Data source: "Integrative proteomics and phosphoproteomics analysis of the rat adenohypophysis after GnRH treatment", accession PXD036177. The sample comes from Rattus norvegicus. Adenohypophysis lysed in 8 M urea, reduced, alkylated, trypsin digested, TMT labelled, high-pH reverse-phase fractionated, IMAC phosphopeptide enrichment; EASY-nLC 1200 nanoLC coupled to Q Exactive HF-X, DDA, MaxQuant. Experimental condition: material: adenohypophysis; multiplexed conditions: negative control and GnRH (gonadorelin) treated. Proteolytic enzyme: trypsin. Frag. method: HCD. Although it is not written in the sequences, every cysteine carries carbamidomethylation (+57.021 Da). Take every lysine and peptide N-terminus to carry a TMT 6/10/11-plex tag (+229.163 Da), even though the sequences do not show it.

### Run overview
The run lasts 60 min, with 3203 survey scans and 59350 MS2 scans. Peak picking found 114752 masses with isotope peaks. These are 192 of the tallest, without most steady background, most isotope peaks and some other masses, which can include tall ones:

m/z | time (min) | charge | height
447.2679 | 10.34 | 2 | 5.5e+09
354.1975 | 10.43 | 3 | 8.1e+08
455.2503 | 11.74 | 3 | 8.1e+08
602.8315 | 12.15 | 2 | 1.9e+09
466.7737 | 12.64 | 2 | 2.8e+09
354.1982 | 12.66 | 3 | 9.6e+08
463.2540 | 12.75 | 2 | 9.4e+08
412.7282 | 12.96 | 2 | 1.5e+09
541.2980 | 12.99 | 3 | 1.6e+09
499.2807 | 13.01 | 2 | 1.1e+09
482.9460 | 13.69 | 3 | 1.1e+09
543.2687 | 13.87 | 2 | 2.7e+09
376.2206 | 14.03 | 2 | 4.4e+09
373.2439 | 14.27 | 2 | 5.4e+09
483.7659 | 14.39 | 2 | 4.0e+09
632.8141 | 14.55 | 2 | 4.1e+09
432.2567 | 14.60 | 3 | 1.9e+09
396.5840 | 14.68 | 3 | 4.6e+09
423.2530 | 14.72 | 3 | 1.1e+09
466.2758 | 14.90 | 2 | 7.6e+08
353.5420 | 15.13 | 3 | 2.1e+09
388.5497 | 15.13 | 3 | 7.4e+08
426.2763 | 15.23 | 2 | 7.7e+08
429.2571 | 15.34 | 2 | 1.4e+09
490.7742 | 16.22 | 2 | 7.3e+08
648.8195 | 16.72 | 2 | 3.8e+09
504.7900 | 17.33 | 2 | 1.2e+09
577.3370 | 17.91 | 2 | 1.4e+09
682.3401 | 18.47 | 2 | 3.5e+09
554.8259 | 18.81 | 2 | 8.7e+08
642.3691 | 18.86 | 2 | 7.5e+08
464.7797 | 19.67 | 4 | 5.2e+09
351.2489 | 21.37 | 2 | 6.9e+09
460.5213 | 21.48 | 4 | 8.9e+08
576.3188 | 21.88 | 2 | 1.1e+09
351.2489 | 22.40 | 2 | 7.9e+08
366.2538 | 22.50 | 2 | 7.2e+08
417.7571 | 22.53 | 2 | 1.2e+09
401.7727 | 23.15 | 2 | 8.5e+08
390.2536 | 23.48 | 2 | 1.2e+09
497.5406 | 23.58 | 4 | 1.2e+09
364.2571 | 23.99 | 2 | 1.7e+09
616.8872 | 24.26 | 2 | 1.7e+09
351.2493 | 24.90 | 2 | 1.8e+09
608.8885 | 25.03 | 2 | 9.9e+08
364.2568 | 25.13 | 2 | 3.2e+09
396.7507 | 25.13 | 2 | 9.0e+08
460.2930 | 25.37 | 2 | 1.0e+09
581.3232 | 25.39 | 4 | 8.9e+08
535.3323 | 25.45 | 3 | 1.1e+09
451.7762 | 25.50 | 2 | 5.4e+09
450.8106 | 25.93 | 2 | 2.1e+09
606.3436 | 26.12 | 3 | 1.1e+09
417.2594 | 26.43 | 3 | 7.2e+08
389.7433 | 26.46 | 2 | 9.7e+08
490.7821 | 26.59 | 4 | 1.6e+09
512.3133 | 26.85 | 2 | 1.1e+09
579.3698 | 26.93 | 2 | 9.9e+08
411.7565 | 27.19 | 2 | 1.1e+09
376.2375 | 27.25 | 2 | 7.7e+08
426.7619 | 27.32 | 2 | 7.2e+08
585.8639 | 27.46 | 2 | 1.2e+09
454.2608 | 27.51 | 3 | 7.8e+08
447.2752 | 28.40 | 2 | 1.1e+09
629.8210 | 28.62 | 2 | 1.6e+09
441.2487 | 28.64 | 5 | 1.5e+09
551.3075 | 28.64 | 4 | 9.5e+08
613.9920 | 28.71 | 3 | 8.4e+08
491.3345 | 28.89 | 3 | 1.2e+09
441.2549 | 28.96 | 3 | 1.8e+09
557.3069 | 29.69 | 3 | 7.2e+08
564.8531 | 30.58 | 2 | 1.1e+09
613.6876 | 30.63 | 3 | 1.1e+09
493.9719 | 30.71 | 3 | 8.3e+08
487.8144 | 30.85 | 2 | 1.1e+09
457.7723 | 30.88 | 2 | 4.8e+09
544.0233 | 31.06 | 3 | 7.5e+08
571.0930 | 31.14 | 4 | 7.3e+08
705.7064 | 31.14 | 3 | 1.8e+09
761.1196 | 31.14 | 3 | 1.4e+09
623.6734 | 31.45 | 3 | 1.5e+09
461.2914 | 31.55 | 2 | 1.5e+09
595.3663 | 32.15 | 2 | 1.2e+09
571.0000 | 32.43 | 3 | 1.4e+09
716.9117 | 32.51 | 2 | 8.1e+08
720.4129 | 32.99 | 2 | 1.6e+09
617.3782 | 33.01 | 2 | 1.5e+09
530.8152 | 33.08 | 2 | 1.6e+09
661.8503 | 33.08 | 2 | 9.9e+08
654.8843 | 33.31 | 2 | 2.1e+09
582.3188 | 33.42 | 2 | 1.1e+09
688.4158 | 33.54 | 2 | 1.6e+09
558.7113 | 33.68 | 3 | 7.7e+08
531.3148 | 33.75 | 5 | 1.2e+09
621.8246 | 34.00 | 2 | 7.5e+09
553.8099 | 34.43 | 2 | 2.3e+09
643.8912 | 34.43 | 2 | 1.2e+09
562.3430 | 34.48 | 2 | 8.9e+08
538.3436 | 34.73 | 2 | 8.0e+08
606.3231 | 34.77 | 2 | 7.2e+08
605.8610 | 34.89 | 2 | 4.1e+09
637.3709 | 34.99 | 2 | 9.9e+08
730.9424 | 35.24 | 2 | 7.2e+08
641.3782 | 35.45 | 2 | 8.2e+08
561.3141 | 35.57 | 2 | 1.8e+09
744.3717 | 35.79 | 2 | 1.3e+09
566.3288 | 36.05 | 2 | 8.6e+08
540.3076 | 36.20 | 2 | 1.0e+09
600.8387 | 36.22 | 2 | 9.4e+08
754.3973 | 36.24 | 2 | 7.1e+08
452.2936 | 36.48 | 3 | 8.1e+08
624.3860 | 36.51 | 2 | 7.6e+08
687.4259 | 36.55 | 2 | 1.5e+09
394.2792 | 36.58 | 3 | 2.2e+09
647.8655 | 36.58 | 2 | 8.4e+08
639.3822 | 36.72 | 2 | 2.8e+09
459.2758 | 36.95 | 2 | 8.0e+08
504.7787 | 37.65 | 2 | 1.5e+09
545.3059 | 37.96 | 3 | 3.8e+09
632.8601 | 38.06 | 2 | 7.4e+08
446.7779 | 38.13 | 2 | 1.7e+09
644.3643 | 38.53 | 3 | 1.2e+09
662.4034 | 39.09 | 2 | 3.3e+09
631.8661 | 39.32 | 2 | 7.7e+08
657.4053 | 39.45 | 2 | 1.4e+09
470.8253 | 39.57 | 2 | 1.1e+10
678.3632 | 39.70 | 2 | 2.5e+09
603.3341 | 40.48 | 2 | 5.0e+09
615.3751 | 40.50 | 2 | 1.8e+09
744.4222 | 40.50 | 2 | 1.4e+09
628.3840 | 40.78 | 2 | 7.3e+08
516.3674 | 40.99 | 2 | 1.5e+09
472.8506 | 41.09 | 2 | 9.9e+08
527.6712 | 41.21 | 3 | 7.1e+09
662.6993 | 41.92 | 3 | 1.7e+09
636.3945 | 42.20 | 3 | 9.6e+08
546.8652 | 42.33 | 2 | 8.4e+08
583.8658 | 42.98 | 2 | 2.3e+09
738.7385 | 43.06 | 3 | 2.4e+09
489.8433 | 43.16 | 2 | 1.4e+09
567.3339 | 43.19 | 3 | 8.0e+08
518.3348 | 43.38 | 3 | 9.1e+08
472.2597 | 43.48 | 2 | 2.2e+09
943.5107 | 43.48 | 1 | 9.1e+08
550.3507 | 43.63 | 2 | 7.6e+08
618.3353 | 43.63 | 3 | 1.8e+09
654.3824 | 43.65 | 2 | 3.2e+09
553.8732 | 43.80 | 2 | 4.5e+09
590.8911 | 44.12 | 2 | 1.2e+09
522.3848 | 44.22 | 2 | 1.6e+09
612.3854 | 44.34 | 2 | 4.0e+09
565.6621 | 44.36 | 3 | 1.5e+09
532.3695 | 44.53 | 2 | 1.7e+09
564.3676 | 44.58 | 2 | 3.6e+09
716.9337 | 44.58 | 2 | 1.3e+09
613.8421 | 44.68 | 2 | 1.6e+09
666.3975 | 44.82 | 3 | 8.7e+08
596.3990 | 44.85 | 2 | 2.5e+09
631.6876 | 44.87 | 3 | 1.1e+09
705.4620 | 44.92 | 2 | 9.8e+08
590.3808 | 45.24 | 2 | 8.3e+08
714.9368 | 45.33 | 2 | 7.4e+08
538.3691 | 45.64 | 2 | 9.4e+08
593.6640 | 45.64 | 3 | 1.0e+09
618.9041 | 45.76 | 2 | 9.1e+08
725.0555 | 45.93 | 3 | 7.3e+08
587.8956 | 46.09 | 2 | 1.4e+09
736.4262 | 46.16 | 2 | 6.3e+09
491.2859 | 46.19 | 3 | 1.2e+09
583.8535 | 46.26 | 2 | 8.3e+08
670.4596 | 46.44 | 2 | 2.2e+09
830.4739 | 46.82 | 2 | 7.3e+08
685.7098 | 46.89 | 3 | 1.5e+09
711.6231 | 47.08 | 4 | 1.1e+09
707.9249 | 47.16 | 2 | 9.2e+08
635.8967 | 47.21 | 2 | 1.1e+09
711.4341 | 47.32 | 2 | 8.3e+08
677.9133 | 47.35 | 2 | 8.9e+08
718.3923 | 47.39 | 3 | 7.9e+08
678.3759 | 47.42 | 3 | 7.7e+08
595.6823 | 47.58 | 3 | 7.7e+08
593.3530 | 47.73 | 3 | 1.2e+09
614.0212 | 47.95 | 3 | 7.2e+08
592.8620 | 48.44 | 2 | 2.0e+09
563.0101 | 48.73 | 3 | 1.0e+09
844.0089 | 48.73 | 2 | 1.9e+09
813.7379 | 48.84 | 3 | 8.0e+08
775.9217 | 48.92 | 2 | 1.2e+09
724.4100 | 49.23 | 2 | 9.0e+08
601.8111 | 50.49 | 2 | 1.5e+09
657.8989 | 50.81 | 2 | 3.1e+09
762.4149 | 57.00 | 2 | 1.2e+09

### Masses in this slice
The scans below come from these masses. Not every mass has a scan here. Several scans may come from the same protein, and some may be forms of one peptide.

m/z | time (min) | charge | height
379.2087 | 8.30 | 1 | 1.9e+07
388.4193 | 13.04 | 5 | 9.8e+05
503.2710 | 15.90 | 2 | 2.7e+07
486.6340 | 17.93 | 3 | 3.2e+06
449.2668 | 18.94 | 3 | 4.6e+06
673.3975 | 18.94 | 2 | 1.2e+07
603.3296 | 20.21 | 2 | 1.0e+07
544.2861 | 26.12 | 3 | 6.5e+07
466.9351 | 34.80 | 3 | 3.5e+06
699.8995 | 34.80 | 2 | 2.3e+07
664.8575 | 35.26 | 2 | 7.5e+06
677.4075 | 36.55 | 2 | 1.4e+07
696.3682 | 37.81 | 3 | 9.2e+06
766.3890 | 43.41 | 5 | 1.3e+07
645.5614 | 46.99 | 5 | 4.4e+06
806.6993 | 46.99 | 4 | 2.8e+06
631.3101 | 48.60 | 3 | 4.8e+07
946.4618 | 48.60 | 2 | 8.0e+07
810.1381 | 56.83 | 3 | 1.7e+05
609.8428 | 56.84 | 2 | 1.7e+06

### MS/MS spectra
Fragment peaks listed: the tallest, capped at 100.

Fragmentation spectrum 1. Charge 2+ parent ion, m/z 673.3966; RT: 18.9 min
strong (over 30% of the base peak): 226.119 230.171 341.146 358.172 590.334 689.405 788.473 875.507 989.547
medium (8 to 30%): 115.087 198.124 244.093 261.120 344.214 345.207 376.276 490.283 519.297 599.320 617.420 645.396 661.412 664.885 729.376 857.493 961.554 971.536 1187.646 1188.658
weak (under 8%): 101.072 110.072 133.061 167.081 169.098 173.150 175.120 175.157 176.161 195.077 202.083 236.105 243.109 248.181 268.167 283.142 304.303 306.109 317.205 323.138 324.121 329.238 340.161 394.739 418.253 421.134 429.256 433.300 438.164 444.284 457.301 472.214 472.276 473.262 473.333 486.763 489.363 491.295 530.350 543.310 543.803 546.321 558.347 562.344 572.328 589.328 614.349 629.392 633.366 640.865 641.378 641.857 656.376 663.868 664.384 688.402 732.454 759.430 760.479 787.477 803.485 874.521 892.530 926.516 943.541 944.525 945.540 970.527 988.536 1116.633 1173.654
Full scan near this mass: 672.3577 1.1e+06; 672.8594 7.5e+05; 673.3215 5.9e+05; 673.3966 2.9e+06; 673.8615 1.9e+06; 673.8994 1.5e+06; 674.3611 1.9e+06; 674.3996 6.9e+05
Peptide matches: {"NQAADQIK": "strong, 90%"}
Peak annotations: intact tag (230.171), b5 (729.376), y6-NH3 (857.493), y1 (376.276), precursor-NH3²⁺ (664.885), y3 (617.420), b1 (344.214), y6 (874.521), b2 (472.276), b3 (543.310), b7 (970.527), y5 (803.485), precursor-H2O²⁺ (664.384), y4 (732.454), y2 (489.363), b4 (614.349), y6-NH3²⁺ (429.256), imm Q (101.072), a2 (444.284)

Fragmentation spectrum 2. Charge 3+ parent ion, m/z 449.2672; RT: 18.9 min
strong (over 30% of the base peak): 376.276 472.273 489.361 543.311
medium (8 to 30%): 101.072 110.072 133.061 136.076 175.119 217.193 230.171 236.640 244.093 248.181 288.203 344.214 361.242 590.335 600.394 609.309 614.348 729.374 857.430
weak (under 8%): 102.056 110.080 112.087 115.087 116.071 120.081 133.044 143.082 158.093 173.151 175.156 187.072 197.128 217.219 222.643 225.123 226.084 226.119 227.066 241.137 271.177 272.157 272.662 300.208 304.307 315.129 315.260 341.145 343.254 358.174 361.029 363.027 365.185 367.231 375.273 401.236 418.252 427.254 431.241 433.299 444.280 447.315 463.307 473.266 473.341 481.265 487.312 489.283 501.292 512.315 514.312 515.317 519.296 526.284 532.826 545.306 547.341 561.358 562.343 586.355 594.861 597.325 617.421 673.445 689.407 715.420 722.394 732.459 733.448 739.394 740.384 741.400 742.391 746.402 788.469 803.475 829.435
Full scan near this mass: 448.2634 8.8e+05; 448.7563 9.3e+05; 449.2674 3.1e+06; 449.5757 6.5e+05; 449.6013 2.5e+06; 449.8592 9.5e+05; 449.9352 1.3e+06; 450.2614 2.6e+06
Same neutral mass as scan 1, in a different charge state and at about the same time. Recurring here: that scan's b1, b2, b3, b4, b5, y1, y2 and y3.
Peptide matches: {"NQAADQIK": "very strong, 99%"}
Peak annotations: y1 (376.276), b2 (472.273), b3 (543.311), y2 (489.361), intact tag (230.171), b4 (614.348), b5 (729.374), y3-NH3 (600.394), imm Q (101.072), b6 (857.430), DQ internal (244.093), b1 (344.214), y3 (617.421), AD internal (187.072), a3 (515.317), b4-NH3 (597.325), AA-CO internal (115.087), b3-NH3 (526.284), a2 (444.280), y4-NH3 (715.420), a4 (586.355), AA internal (143.082), a6 (829.435), ADQ internal (315.129)

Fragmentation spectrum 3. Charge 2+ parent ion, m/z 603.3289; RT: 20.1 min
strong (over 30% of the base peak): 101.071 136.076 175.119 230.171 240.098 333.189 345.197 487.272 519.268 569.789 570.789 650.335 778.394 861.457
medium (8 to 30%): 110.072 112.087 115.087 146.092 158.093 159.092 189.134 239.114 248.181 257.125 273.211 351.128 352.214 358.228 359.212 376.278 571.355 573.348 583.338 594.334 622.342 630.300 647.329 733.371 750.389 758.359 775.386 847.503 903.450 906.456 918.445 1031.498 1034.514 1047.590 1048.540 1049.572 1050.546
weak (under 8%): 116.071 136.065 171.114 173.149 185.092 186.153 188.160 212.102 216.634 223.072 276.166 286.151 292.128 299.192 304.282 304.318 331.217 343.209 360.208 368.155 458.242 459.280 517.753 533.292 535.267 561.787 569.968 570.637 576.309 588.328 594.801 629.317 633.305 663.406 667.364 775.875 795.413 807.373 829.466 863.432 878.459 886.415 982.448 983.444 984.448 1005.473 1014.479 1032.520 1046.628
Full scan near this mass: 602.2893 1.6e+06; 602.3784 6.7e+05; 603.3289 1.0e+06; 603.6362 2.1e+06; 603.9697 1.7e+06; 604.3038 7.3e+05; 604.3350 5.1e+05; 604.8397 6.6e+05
Peptide matches: no confident match

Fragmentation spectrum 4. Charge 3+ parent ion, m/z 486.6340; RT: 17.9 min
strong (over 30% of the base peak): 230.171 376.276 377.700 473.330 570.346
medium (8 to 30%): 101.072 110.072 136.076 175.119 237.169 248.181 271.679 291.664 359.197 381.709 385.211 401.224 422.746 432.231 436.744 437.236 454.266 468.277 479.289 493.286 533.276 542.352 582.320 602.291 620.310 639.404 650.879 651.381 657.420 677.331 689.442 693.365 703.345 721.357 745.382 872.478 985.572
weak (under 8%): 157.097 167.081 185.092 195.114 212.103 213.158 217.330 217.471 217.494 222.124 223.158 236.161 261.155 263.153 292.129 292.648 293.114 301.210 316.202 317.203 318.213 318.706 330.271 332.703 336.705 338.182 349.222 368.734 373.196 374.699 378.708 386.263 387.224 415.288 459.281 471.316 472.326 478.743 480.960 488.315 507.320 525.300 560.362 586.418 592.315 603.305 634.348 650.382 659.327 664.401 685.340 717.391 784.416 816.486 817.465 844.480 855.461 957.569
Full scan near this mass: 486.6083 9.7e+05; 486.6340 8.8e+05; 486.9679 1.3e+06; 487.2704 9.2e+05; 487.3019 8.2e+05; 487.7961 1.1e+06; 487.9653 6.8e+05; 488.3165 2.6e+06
Peptide matches: {"RSPGSSALPK": "strong, 95%"}
Peak annotations: y2 (473.330), y1 (376.276), intact tag (230.171), y2²⁺ (237.169), b7²⁺ (436.744), b8²⁺ (493.286), b7 (872.478), b6²⁺ (401.224), b8 (985.572), a8 (957.569), a7 (844.480), b7-NH3 (855.461), y3 (586.418), precursor-NH3³⁺ (480.960), b6-NH3 (784.416)

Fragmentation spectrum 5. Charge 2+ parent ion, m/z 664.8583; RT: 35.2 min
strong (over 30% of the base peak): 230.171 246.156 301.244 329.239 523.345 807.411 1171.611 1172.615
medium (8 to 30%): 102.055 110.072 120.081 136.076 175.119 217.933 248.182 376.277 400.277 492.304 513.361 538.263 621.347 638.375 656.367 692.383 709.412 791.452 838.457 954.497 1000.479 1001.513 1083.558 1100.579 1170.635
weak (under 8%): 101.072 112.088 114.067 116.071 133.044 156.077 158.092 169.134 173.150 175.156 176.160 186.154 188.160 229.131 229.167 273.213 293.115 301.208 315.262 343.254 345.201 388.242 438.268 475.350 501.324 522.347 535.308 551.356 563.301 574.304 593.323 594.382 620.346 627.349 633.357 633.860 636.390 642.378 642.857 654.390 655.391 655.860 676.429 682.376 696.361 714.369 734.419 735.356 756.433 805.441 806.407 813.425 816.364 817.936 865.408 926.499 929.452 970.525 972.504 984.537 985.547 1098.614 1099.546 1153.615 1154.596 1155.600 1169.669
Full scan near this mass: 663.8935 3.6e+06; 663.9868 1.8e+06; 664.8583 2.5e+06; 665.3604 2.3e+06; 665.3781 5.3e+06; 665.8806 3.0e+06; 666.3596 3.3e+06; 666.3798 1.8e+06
Peptide matches: {"VALYDYEAR": "very strong, 99%"}
Peak annotations: intact tag (230.171), b1 (329.239), y2 (246.156), a1 (301.244), b5 (791.452), y4 (538.263), y1 (175.119), imm Y (136.076), y8 (1000.479), b7 (1083.558), b2 (400.277), b3 (513.361), imm E (102.055), y1-NH3 (158.092), b8 iso1 (1155.600), b8 (1154.596), b4 (676.429), y2-NH3 (229.131), imm R-NH3 (112.088)

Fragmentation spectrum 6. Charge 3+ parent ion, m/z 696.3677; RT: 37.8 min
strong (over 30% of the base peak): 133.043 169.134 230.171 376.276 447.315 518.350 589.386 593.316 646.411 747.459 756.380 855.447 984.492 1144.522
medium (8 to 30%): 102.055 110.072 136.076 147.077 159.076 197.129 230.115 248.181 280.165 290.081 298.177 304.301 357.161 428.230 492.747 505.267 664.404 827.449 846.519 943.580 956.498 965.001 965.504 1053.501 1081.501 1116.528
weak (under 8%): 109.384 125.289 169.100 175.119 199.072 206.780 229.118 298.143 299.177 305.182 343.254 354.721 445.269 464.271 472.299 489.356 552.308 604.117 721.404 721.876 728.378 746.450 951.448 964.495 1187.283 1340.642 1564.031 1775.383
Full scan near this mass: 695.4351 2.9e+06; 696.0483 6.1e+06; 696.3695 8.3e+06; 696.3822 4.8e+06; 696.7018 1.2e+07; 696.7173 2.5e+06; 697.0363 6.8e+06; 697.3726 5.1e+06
Peptide matches: {"AYEYVECPVTGAAAK": "very strong, 99%"}
Peak annotations: y5 (646.411), y6 (747.459), b6 (984.492), y2 (447.315), y1 (376.276), b5 (855.447), y3 (518.350), b4 (756.380), b7 (1144.522), PV-CO internal (169.134), imm C(cam) (133.043), intact tag (230.171), b3 (593.316), y4 (589.386), y8 (943.580), PVT internal (298.177), PV internal (197.129), a7 (1116.528), imm Y (136.076), PVT-H2O internal (280.165), CPV internal (357.161), imm E (102.055), a5 (827.449), TG internal (159.076), TGA internal (230.115), y7 (846.519), EC internal (290.081), a6 (956.498), b2 (464.271), VE internal (229.118), y9²⁺ (552.308), b9 (1340.642)

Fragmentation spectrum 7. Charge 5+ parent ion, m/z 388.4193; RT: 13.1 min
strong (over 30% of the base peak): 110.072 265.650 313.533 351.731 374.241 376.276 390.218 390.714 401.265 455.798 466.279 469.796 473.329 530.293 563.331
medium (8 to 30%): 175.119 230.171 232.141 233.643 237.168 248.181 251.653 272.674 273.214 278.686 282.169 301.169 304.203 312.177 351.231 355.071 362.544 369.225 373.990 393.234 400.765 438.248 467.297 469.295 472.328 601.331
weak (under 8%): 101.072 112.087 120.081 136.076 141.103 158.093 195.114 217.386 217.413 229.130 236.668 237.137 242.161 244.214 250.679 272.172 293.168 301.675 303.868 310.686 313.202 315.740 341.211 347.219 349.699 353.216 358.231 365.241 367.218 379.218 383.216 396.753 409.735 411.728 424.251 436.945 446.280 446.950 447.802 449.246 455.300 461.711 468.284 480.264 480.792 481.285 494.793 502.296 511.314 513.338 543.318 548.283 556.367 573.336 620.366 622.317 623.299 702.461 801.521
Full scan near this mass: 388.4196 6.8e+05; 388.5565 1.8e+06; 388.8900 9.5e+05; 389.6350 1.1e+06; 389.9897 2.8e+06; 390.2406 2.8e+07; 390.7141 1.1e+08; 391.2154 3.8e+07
Peptide matches: no peptide assigned

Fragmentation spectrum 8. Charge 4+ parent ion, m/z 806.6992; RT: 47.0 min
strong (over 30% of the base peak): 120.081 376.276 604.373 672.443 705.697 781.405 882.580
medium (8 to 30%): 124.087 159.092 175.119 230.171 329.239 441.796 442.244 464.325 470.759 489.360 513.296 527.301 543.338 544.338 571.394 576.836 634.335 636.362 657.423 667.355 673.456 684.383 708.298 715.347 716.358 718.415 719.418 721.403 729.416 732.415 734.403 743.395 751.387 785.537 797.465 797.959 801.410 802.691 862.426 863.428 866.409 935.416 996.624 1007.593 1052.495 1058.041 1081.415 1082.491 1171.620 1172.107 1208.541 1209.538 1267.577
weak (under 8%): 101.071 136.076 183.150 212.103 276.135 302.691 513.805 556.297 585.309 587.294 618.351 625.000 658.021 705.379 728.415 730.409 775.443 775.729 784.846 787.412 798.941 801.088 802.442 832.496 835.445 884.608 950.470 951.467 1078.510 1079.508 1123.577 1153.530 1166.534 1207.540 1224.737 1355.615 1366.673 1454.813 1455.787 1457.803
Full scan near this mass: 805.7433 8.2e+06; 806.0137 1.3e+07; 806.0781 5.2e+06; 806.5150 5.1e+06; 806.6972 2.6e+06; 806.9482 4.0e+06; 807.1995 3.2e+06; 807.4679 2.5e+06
Peptide matches: {"GMRPNKEEHESFVDINPLTGIILR": "very strong, 99%"}
Peak annotations: b14³⁺ (705.697), y8 (882.580), b16³⁺ (781.405), y6 (672.443), imm F (120.081), intact tag (230.171), b14²⁺ (1058.041), y9 (996.624), b12³⁺ (634.335), b15³⁺ (743.395), y5 (571.394), b13³⁺ (667.355), y1 (175.119), y8²⁺ (441.796), precursor-NH3⁴⁺ iso1 (802.691), b11³⁺ (585.309), precursor-NH3⁴⁺ (802.442), b10³⁺ (556.297), y11 (1224.737)

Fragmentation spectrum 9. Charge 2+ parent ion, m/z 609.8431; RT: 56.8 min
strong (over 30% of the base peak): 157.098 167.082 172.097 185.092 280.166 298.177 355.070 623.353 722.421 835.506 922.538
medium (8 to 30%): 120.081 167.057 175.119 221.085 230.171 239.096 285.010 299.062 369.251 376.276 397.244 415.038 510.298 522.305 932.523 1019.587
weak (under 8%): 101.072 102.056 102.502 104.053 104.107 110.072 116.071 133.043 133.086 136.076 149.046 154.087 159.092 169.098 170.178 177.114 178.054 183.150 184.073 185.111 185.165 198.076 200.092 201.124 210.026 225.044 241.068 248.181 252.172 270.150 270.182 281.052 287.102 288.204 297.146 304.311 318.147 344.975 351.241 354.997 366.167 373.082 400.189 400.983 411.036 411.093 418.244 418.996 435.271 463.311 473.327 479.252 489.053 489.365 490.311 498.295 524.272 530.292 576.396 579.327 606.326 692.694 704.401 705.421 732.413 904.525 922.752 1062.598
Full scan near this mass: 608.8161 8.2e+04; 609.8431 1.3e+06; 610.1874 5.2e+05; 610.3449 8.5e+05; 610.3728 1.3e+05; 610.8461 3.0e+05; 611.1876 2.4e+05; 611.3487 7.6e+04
Peptide matches: no confident match

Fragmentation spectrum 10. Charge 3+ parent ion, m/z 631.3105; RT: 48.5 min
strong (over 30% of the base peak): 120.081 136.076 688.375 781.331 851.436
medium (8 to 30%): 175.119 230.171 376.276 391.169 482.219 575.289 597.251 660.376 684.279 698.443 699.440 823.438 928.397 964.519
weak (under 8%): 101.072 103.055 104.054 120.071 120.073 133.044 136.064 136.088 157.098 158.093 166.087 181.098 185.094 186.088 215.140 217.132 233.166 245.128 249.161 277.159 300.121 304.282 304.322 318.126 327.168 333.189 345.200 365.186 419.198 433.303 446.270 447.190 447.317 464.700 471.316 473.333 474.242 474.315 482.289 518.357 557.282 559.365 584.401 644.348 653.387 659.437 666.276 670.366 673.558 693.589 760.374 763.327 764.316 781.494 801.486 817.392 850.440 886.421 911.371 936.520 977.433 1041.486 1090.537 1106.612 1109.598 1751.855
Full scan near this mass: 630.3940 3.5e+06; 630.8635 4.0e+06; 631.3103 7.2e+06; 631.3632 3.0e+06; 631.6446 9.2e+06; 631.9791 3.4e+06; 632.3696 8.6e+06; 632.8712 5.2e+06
Peptide matches: {"DETLYIFPSDFCR": "very strong, 99%"}
Peak annotations: b5 (851.436), y6 (781.331), b4 (688.375), imm F (120.081), imm Y (136.076), b6 (964.519), y3 (482.219), y5 (684.279), y7 (928.397), b3 (575.289), y6²⁺ (391.169), a5 (823.438), y1 (175.119), intact tag (230.171), a4 (660.376), y4 (597.251), b2 (474.242), y8 (1041.486), b3-H2O (557.282), imm C(cam) (133.044), PSD internal (300.121), y2-NH3 (318.126), PS-CO internal (157.098), b4-H2O (670.366), PS internal (185.094), y7²⁺ (464.700), FPSD internal (447.190), a6 (936.520), y7-NH3 (911.371), y6-H2O (763.327), FP internal (245.128), TL internal (215.140), y1-NH3 (158.093), FP-CO internal (217.132), b1 (345.200)

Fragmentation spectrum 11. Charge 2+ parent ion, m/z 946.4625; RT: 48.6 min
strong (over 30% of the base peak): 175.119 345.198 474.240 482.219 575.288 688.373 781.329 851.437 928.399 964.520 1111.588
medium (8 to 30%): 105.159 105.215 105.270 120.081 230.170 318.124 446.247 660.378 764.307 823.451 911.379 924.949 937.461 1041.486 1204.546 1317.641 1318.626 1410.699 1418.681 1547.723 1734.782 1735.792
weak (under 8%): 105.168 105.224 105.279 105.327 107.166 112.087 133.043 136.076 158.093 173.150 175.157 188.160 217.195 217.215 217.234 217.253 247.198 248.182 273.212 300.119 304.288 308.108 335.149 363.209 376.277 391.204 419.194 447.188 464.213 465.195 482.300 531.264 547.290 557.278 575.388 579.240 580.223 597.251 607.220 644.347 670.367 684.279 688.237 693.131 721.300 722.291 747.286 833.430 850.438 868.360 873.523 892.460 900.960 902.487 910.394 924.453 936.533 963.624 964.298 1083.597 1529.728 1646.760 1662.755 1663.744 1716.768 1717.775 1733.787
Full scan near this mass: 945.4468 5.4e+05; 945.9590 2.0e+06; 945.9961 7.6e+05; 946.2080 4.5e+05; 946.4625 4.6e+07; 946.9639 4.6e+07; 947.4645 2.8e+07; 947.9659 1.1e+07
The same neutral mass as scan 10, at another charge and at about the same time. The peaks in common include scan 10's b6, y1, y3, y4, y5, y6, y7 and y8.
Peptide matches: {"DETLYIFPSDFCR": "very strong, 99%"}
Peak annotations: y3 (482.219), b5 (851.437), b6 (964.520), b4 (688.373), y6 (781.329), b7 (1111.588), y7 (928.399), b1 (345.198), b2 (474.240), b3 (575.288), y1 (175.119), y9 (1204.546), y8 (1041.486), intact tag (230.170), b10 (1410.699), precursor-H2O²⁺ (937.461), y11 (1418.681), y6-NH3 (764.307), a4 (660.378), a2 (446.247), y12 (1547.723), y2-NH3 (318.124), y10 (1317.641), imm F (120.081), y7-NH3 (911.379), PSD internal (300.119), a3 (547.290), FPSD internal (447.188), y2 (335.149), imm R-NH3 (112.087), y3-NH3 (465.195), b3-H2O (557.278), b4-H2O (670.367), a7 (1083.597), y5 (684.279), y1-NH3 (158.093), y4-NH3 (580.223), PSDFC internal (607.220), FC internal (308.108), imm C(cam) (133.043), y4 (597.251), b5-H2O (833.430), imm Y (136.076), y4-H2O (579.240), y7-H2O (910.394)

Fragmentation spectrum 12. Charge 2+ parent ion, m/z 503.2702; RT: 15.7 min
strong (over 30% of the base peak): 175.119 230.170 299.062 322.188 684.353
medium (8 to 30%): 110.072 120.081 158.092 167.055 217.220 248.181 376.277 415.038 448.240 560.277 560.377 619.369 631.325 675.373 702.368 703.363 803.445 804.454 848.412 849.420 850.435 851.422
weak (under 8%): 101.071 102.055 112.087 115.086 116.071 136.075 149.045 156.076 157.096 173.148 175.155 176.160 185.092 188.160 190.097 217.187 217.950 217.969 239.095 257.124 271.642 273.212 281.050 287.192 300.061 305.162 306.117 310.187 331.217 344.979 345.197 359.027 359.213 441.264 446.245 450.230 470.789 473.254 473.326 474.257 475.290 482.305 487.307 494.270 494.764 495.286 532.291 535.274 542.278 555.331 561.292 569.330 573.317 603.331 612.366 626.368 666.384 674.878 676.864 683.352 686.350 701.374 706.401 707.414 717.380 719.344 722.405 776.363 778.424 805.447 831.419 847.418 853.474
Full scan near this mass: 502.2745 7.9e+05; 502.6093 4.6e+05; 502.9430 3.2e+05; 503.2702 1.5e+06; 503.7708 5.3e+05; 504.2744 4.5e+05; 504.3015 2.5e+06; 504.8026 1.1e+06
Peptide matches: {"GPGQDFR": "very weak, 35%"}
Peak annotations: y2 (322.188), b5 (684.353), y1 (175.119), intact tag (230.170), y1-NH3 (158.092), imm F (120.081), imm R-NH3 (112.087), b4 (569.330), b1 (287.192), y2-NH3 (305.162), b6 (831.419), b3 (441.264), imm Q (101.071), y6 (719.344), precursor-H2O²⁺ (494.270)

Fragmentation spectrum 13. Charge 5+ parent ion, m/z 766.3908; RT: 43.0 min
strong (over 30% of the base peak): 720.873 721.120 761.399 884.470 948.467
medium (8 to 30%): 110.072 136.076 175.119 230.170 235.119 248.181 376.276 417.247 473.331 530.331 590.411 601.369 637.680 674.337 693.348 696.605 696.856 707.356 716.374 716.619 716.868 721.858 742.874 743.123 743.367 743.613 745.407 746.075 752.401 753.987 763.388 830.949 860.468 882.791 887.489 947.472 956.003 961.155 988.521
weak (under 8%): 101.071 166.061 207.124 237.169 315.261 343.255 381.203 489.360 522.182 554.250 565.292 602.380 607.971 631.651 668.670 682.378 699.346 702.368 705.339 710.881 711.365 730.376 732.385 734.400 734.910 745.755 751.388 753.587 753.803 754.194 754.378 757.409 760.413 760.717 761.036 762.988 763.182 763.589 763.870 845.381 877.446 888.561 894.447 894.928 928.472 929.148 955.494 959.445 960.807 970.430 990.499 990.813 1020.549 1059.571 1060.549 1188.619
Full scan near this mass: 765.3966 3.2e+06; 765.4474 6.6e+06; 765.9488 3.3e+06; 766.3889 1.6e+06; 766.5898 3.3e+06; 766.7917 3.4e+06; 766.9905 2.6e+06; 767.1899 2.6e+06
Peptide matches: {"IM(+15.99)QNTDPHSQEYVEHLKDEAQVCAIIER": "very strong, 99%"}
Peak annotations: b6 (948.467), y6 (761.399), b6-CH4SO (884.470), y5 (601.369), imm H (110.072), y7 (860.468), y20³⁺ (882.791), y12²⁺ (830.949), imm Y (136.076), precursor-NH3⁵⁺ iso2 (763.388), y4 (530.331), y1 (175.119), y13²⁺ (887.489), y3 (417.247), intact tag (230.170), b20³⁺ (947.472), y14³⁺ (637.680), y8 (988.521), precursor-CH4SO⁵⁺ (753.587), precursor-NH3⁵⁺ iso3 (763.589), precursor-NH3⁵⁺ iso1 (763.182), b14²⁺ (959.445), y21³⁺ (928.472), b1 (343.255), b11²⁺ (763.870), y6²⁺ (381.203), y15²⁺ (1020.549), b4 (732.385), y10 (1188.619), b12²⁺ (845.381), a1 (315.261), y9 (1059.571), b13²⁺ (894.928), b10²⁺ (699.346), imm Q (101.071), precursor-NH3⁵⁺ (762.988)

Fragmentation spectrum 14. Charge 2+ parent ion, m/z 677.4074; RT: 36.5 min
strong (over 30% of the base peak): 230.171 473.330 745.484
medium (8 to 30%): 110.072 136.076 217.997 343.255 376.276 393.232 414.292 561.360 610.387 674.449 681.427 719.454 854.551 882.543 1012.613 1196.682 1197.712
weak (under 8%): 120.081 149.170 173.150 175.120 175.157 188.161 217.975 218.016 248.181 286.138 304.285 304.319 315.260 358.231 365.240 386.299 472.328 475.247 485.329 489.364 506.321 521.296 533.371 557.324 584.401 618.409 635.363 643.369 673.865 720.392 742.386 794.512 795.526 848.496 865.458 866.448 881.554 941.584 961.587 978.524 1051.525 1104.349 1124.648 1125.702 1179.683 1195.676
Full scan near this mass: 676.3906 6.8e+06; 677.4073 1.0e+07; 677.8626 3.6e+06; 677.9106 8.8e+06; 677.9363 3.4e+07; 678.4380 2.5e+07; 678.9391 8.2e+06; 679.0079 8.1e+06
Peptide matches: {"YIETELK": "very strong, 99%"}
Peak annotations: intact tag (230.171), y1 (376.276), b1 (393.232), y4 (719.454), imm Y (136.076), b3 (635.363), y2 (489.364), y6 (961.587), b5 (865.458), b2 (506.321), y5 (848.496), y2-NH3 (472.328), b6 (978.524), y3 (618.409), a1 (365.240)
Apparently also in the isolation window: LAFIAHPK/2 at m/z 677.94, with b2 (414.292), y2 (473.330), b3 (561.360), y3 (610.387), b4 (674.449), y4 (681.427), b5 (745.484), y5 (794.512), b6 (882.543), y6 (941.584), y7 (1012.613)

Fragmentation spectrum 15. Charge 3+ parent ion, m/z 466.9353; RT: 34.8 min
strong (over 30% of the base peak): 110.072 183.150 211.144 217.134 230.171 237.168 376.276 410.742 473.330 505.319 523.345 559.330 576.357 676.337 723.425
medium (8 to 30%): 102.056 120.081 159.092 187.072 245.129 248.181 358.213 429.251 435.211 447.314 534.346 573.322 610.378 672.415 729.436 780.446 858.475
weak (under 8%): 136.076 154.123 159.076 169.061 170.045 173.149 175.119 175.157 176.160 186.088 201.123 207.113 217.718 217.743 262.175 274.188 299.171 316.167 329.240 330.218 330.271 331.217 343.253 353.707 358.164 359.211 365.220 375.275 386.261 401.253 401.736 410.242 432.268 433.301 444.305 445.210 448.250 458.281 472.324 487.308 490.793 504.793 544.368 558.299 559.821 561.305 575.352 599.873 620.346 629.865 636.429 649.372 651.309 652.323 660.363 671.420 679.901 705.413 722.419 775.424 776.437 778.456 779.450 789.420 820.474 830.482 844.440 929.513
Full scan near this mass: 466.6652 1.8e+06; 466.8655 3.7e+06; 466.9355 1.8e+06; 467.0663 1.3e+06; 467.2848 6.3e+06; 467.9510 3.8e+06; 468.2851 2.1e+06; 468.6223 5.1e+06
Peptide matches: {"TTEDLSFK": "strong, 95%"}
Peak annotations: y1 (376.276), y5-H2O²⁺ (410.742), b4 (676.337), intact tag (230.171), y2 (523.345), imm F (120.081), imm E (102.056), y3 (610.378), b3 (561.305), b5 (789.420), b1 (331.217), y2²⁺ (262.175), y5-H2O (820.474), b2 (432.268), EDL internal (358.164)

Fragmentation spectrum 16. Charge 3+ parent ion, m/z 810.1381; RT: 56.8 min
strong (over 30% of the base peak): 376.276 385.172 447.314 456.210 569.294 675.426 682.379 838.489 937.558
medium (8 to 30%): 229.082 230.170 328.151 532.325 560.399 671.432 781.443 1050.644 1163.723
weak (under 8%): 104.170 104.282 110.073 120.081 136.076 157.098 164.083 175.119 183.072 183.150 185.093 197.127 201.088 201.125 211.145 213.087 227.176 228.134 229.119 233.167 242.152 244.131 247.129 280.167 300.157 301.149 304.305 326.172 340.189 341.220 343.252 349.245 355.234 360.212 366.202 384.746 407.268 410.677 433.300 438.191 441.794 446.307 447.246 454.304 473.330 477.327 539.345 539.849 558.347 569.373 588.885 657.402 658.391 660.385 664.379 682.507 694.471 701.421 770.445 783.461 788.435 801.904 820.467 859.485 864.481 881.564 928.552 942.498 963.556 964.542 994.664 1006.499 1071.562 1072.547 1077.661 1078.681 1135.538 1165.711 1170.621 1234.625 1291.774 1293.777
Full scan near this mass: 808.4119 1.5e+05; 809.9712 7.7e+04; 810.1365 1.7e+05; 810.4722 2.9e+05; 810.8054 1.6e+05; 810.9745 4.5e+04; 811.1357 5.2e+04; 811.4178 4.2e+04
Peptide matches: {"TINIPLLTVVEM(+15.99)AQQPFLR": "strong, 90%"}
Peak annotations: b4 (671.432), y4 (532.325), intact tag (230.170), b6 (881.564), imm F (120.081), b3 (558.347), y9 (1135.538), y9-CH4SO (1071.562), y1 (175.119), y6 (788.435), y10-CH4SO (1170.621), y5 (660.385), y7 (859.485), y8 (1006.499), y10 (1234.625), b7 (994.664), b8-NH3 (1078.681)

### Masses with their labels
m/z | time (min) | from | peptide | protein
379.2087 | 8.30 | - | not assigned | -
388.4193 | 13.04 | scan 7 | not assigned | -
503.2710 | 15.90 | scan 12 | GPGQDFR (only a guess) | Ptgds, if the peptide is right
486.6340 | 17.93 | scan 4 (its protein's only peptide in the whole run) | RSPGSSALPK | Tmem127 (rests on one peptide)
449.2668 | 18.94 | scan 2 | NQAADQIK | Suclg2
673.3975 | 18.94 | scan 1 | NQAADQIK | Suclg2
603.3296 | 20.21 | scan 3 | not assigned | -
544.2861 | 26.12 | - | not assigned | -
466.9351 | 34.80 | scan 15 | TTEDLSFK | Yes1
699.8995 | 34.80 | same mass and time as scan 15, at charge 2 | TTEDLSFK | Yes1
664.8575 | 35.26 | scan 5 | VALYDYEAR | Yes1 (or a close relative)
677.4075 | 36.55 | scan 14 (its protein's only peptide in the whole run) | YIETELK | C3h9orf78 (rests on one peptide)
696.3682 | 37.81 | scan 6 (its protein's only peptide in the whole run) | AYEYVECPVTGAAAK | Hccs (rests on one peptide)
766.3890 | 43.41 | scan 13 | IM(+15.99)QNTDPHSQEYVEHLKDEAQVCAIIER | Eif3c
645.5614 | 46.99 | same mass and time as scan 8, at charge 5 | GMRPNKEEHESFVDINPLTGIILR | Scarb2
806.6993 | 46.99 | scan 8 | GMRPNKEEHESFVDINPLTGIILR | Scarb2
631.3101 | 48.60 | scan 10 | DETLYIFPSDFCR | Scarb2
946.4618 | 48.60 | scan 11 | DETLYIFPSDFCR | Scarb2
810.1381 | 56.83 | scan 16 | TINIPLLTVVEM(+15.99)AQQPFLR | Scarb2
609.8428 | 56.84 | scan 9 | not assigned | -

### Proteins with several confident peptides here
- Scans 5 and 15: 2 peptides of Tyrosine-protein kinase Yes (Yes1, F1LM93). These scans cover residues 95-111 of its 541 residues. 1 of the peptides could also come from a close relative.
- Scans 8, 10, 11 and 16: 3 peptides of Lysosome membrane protein 2 (Scarb2, P27615). These scans cover residues 135-153, 263-275 and 355-378 of its 478 residues.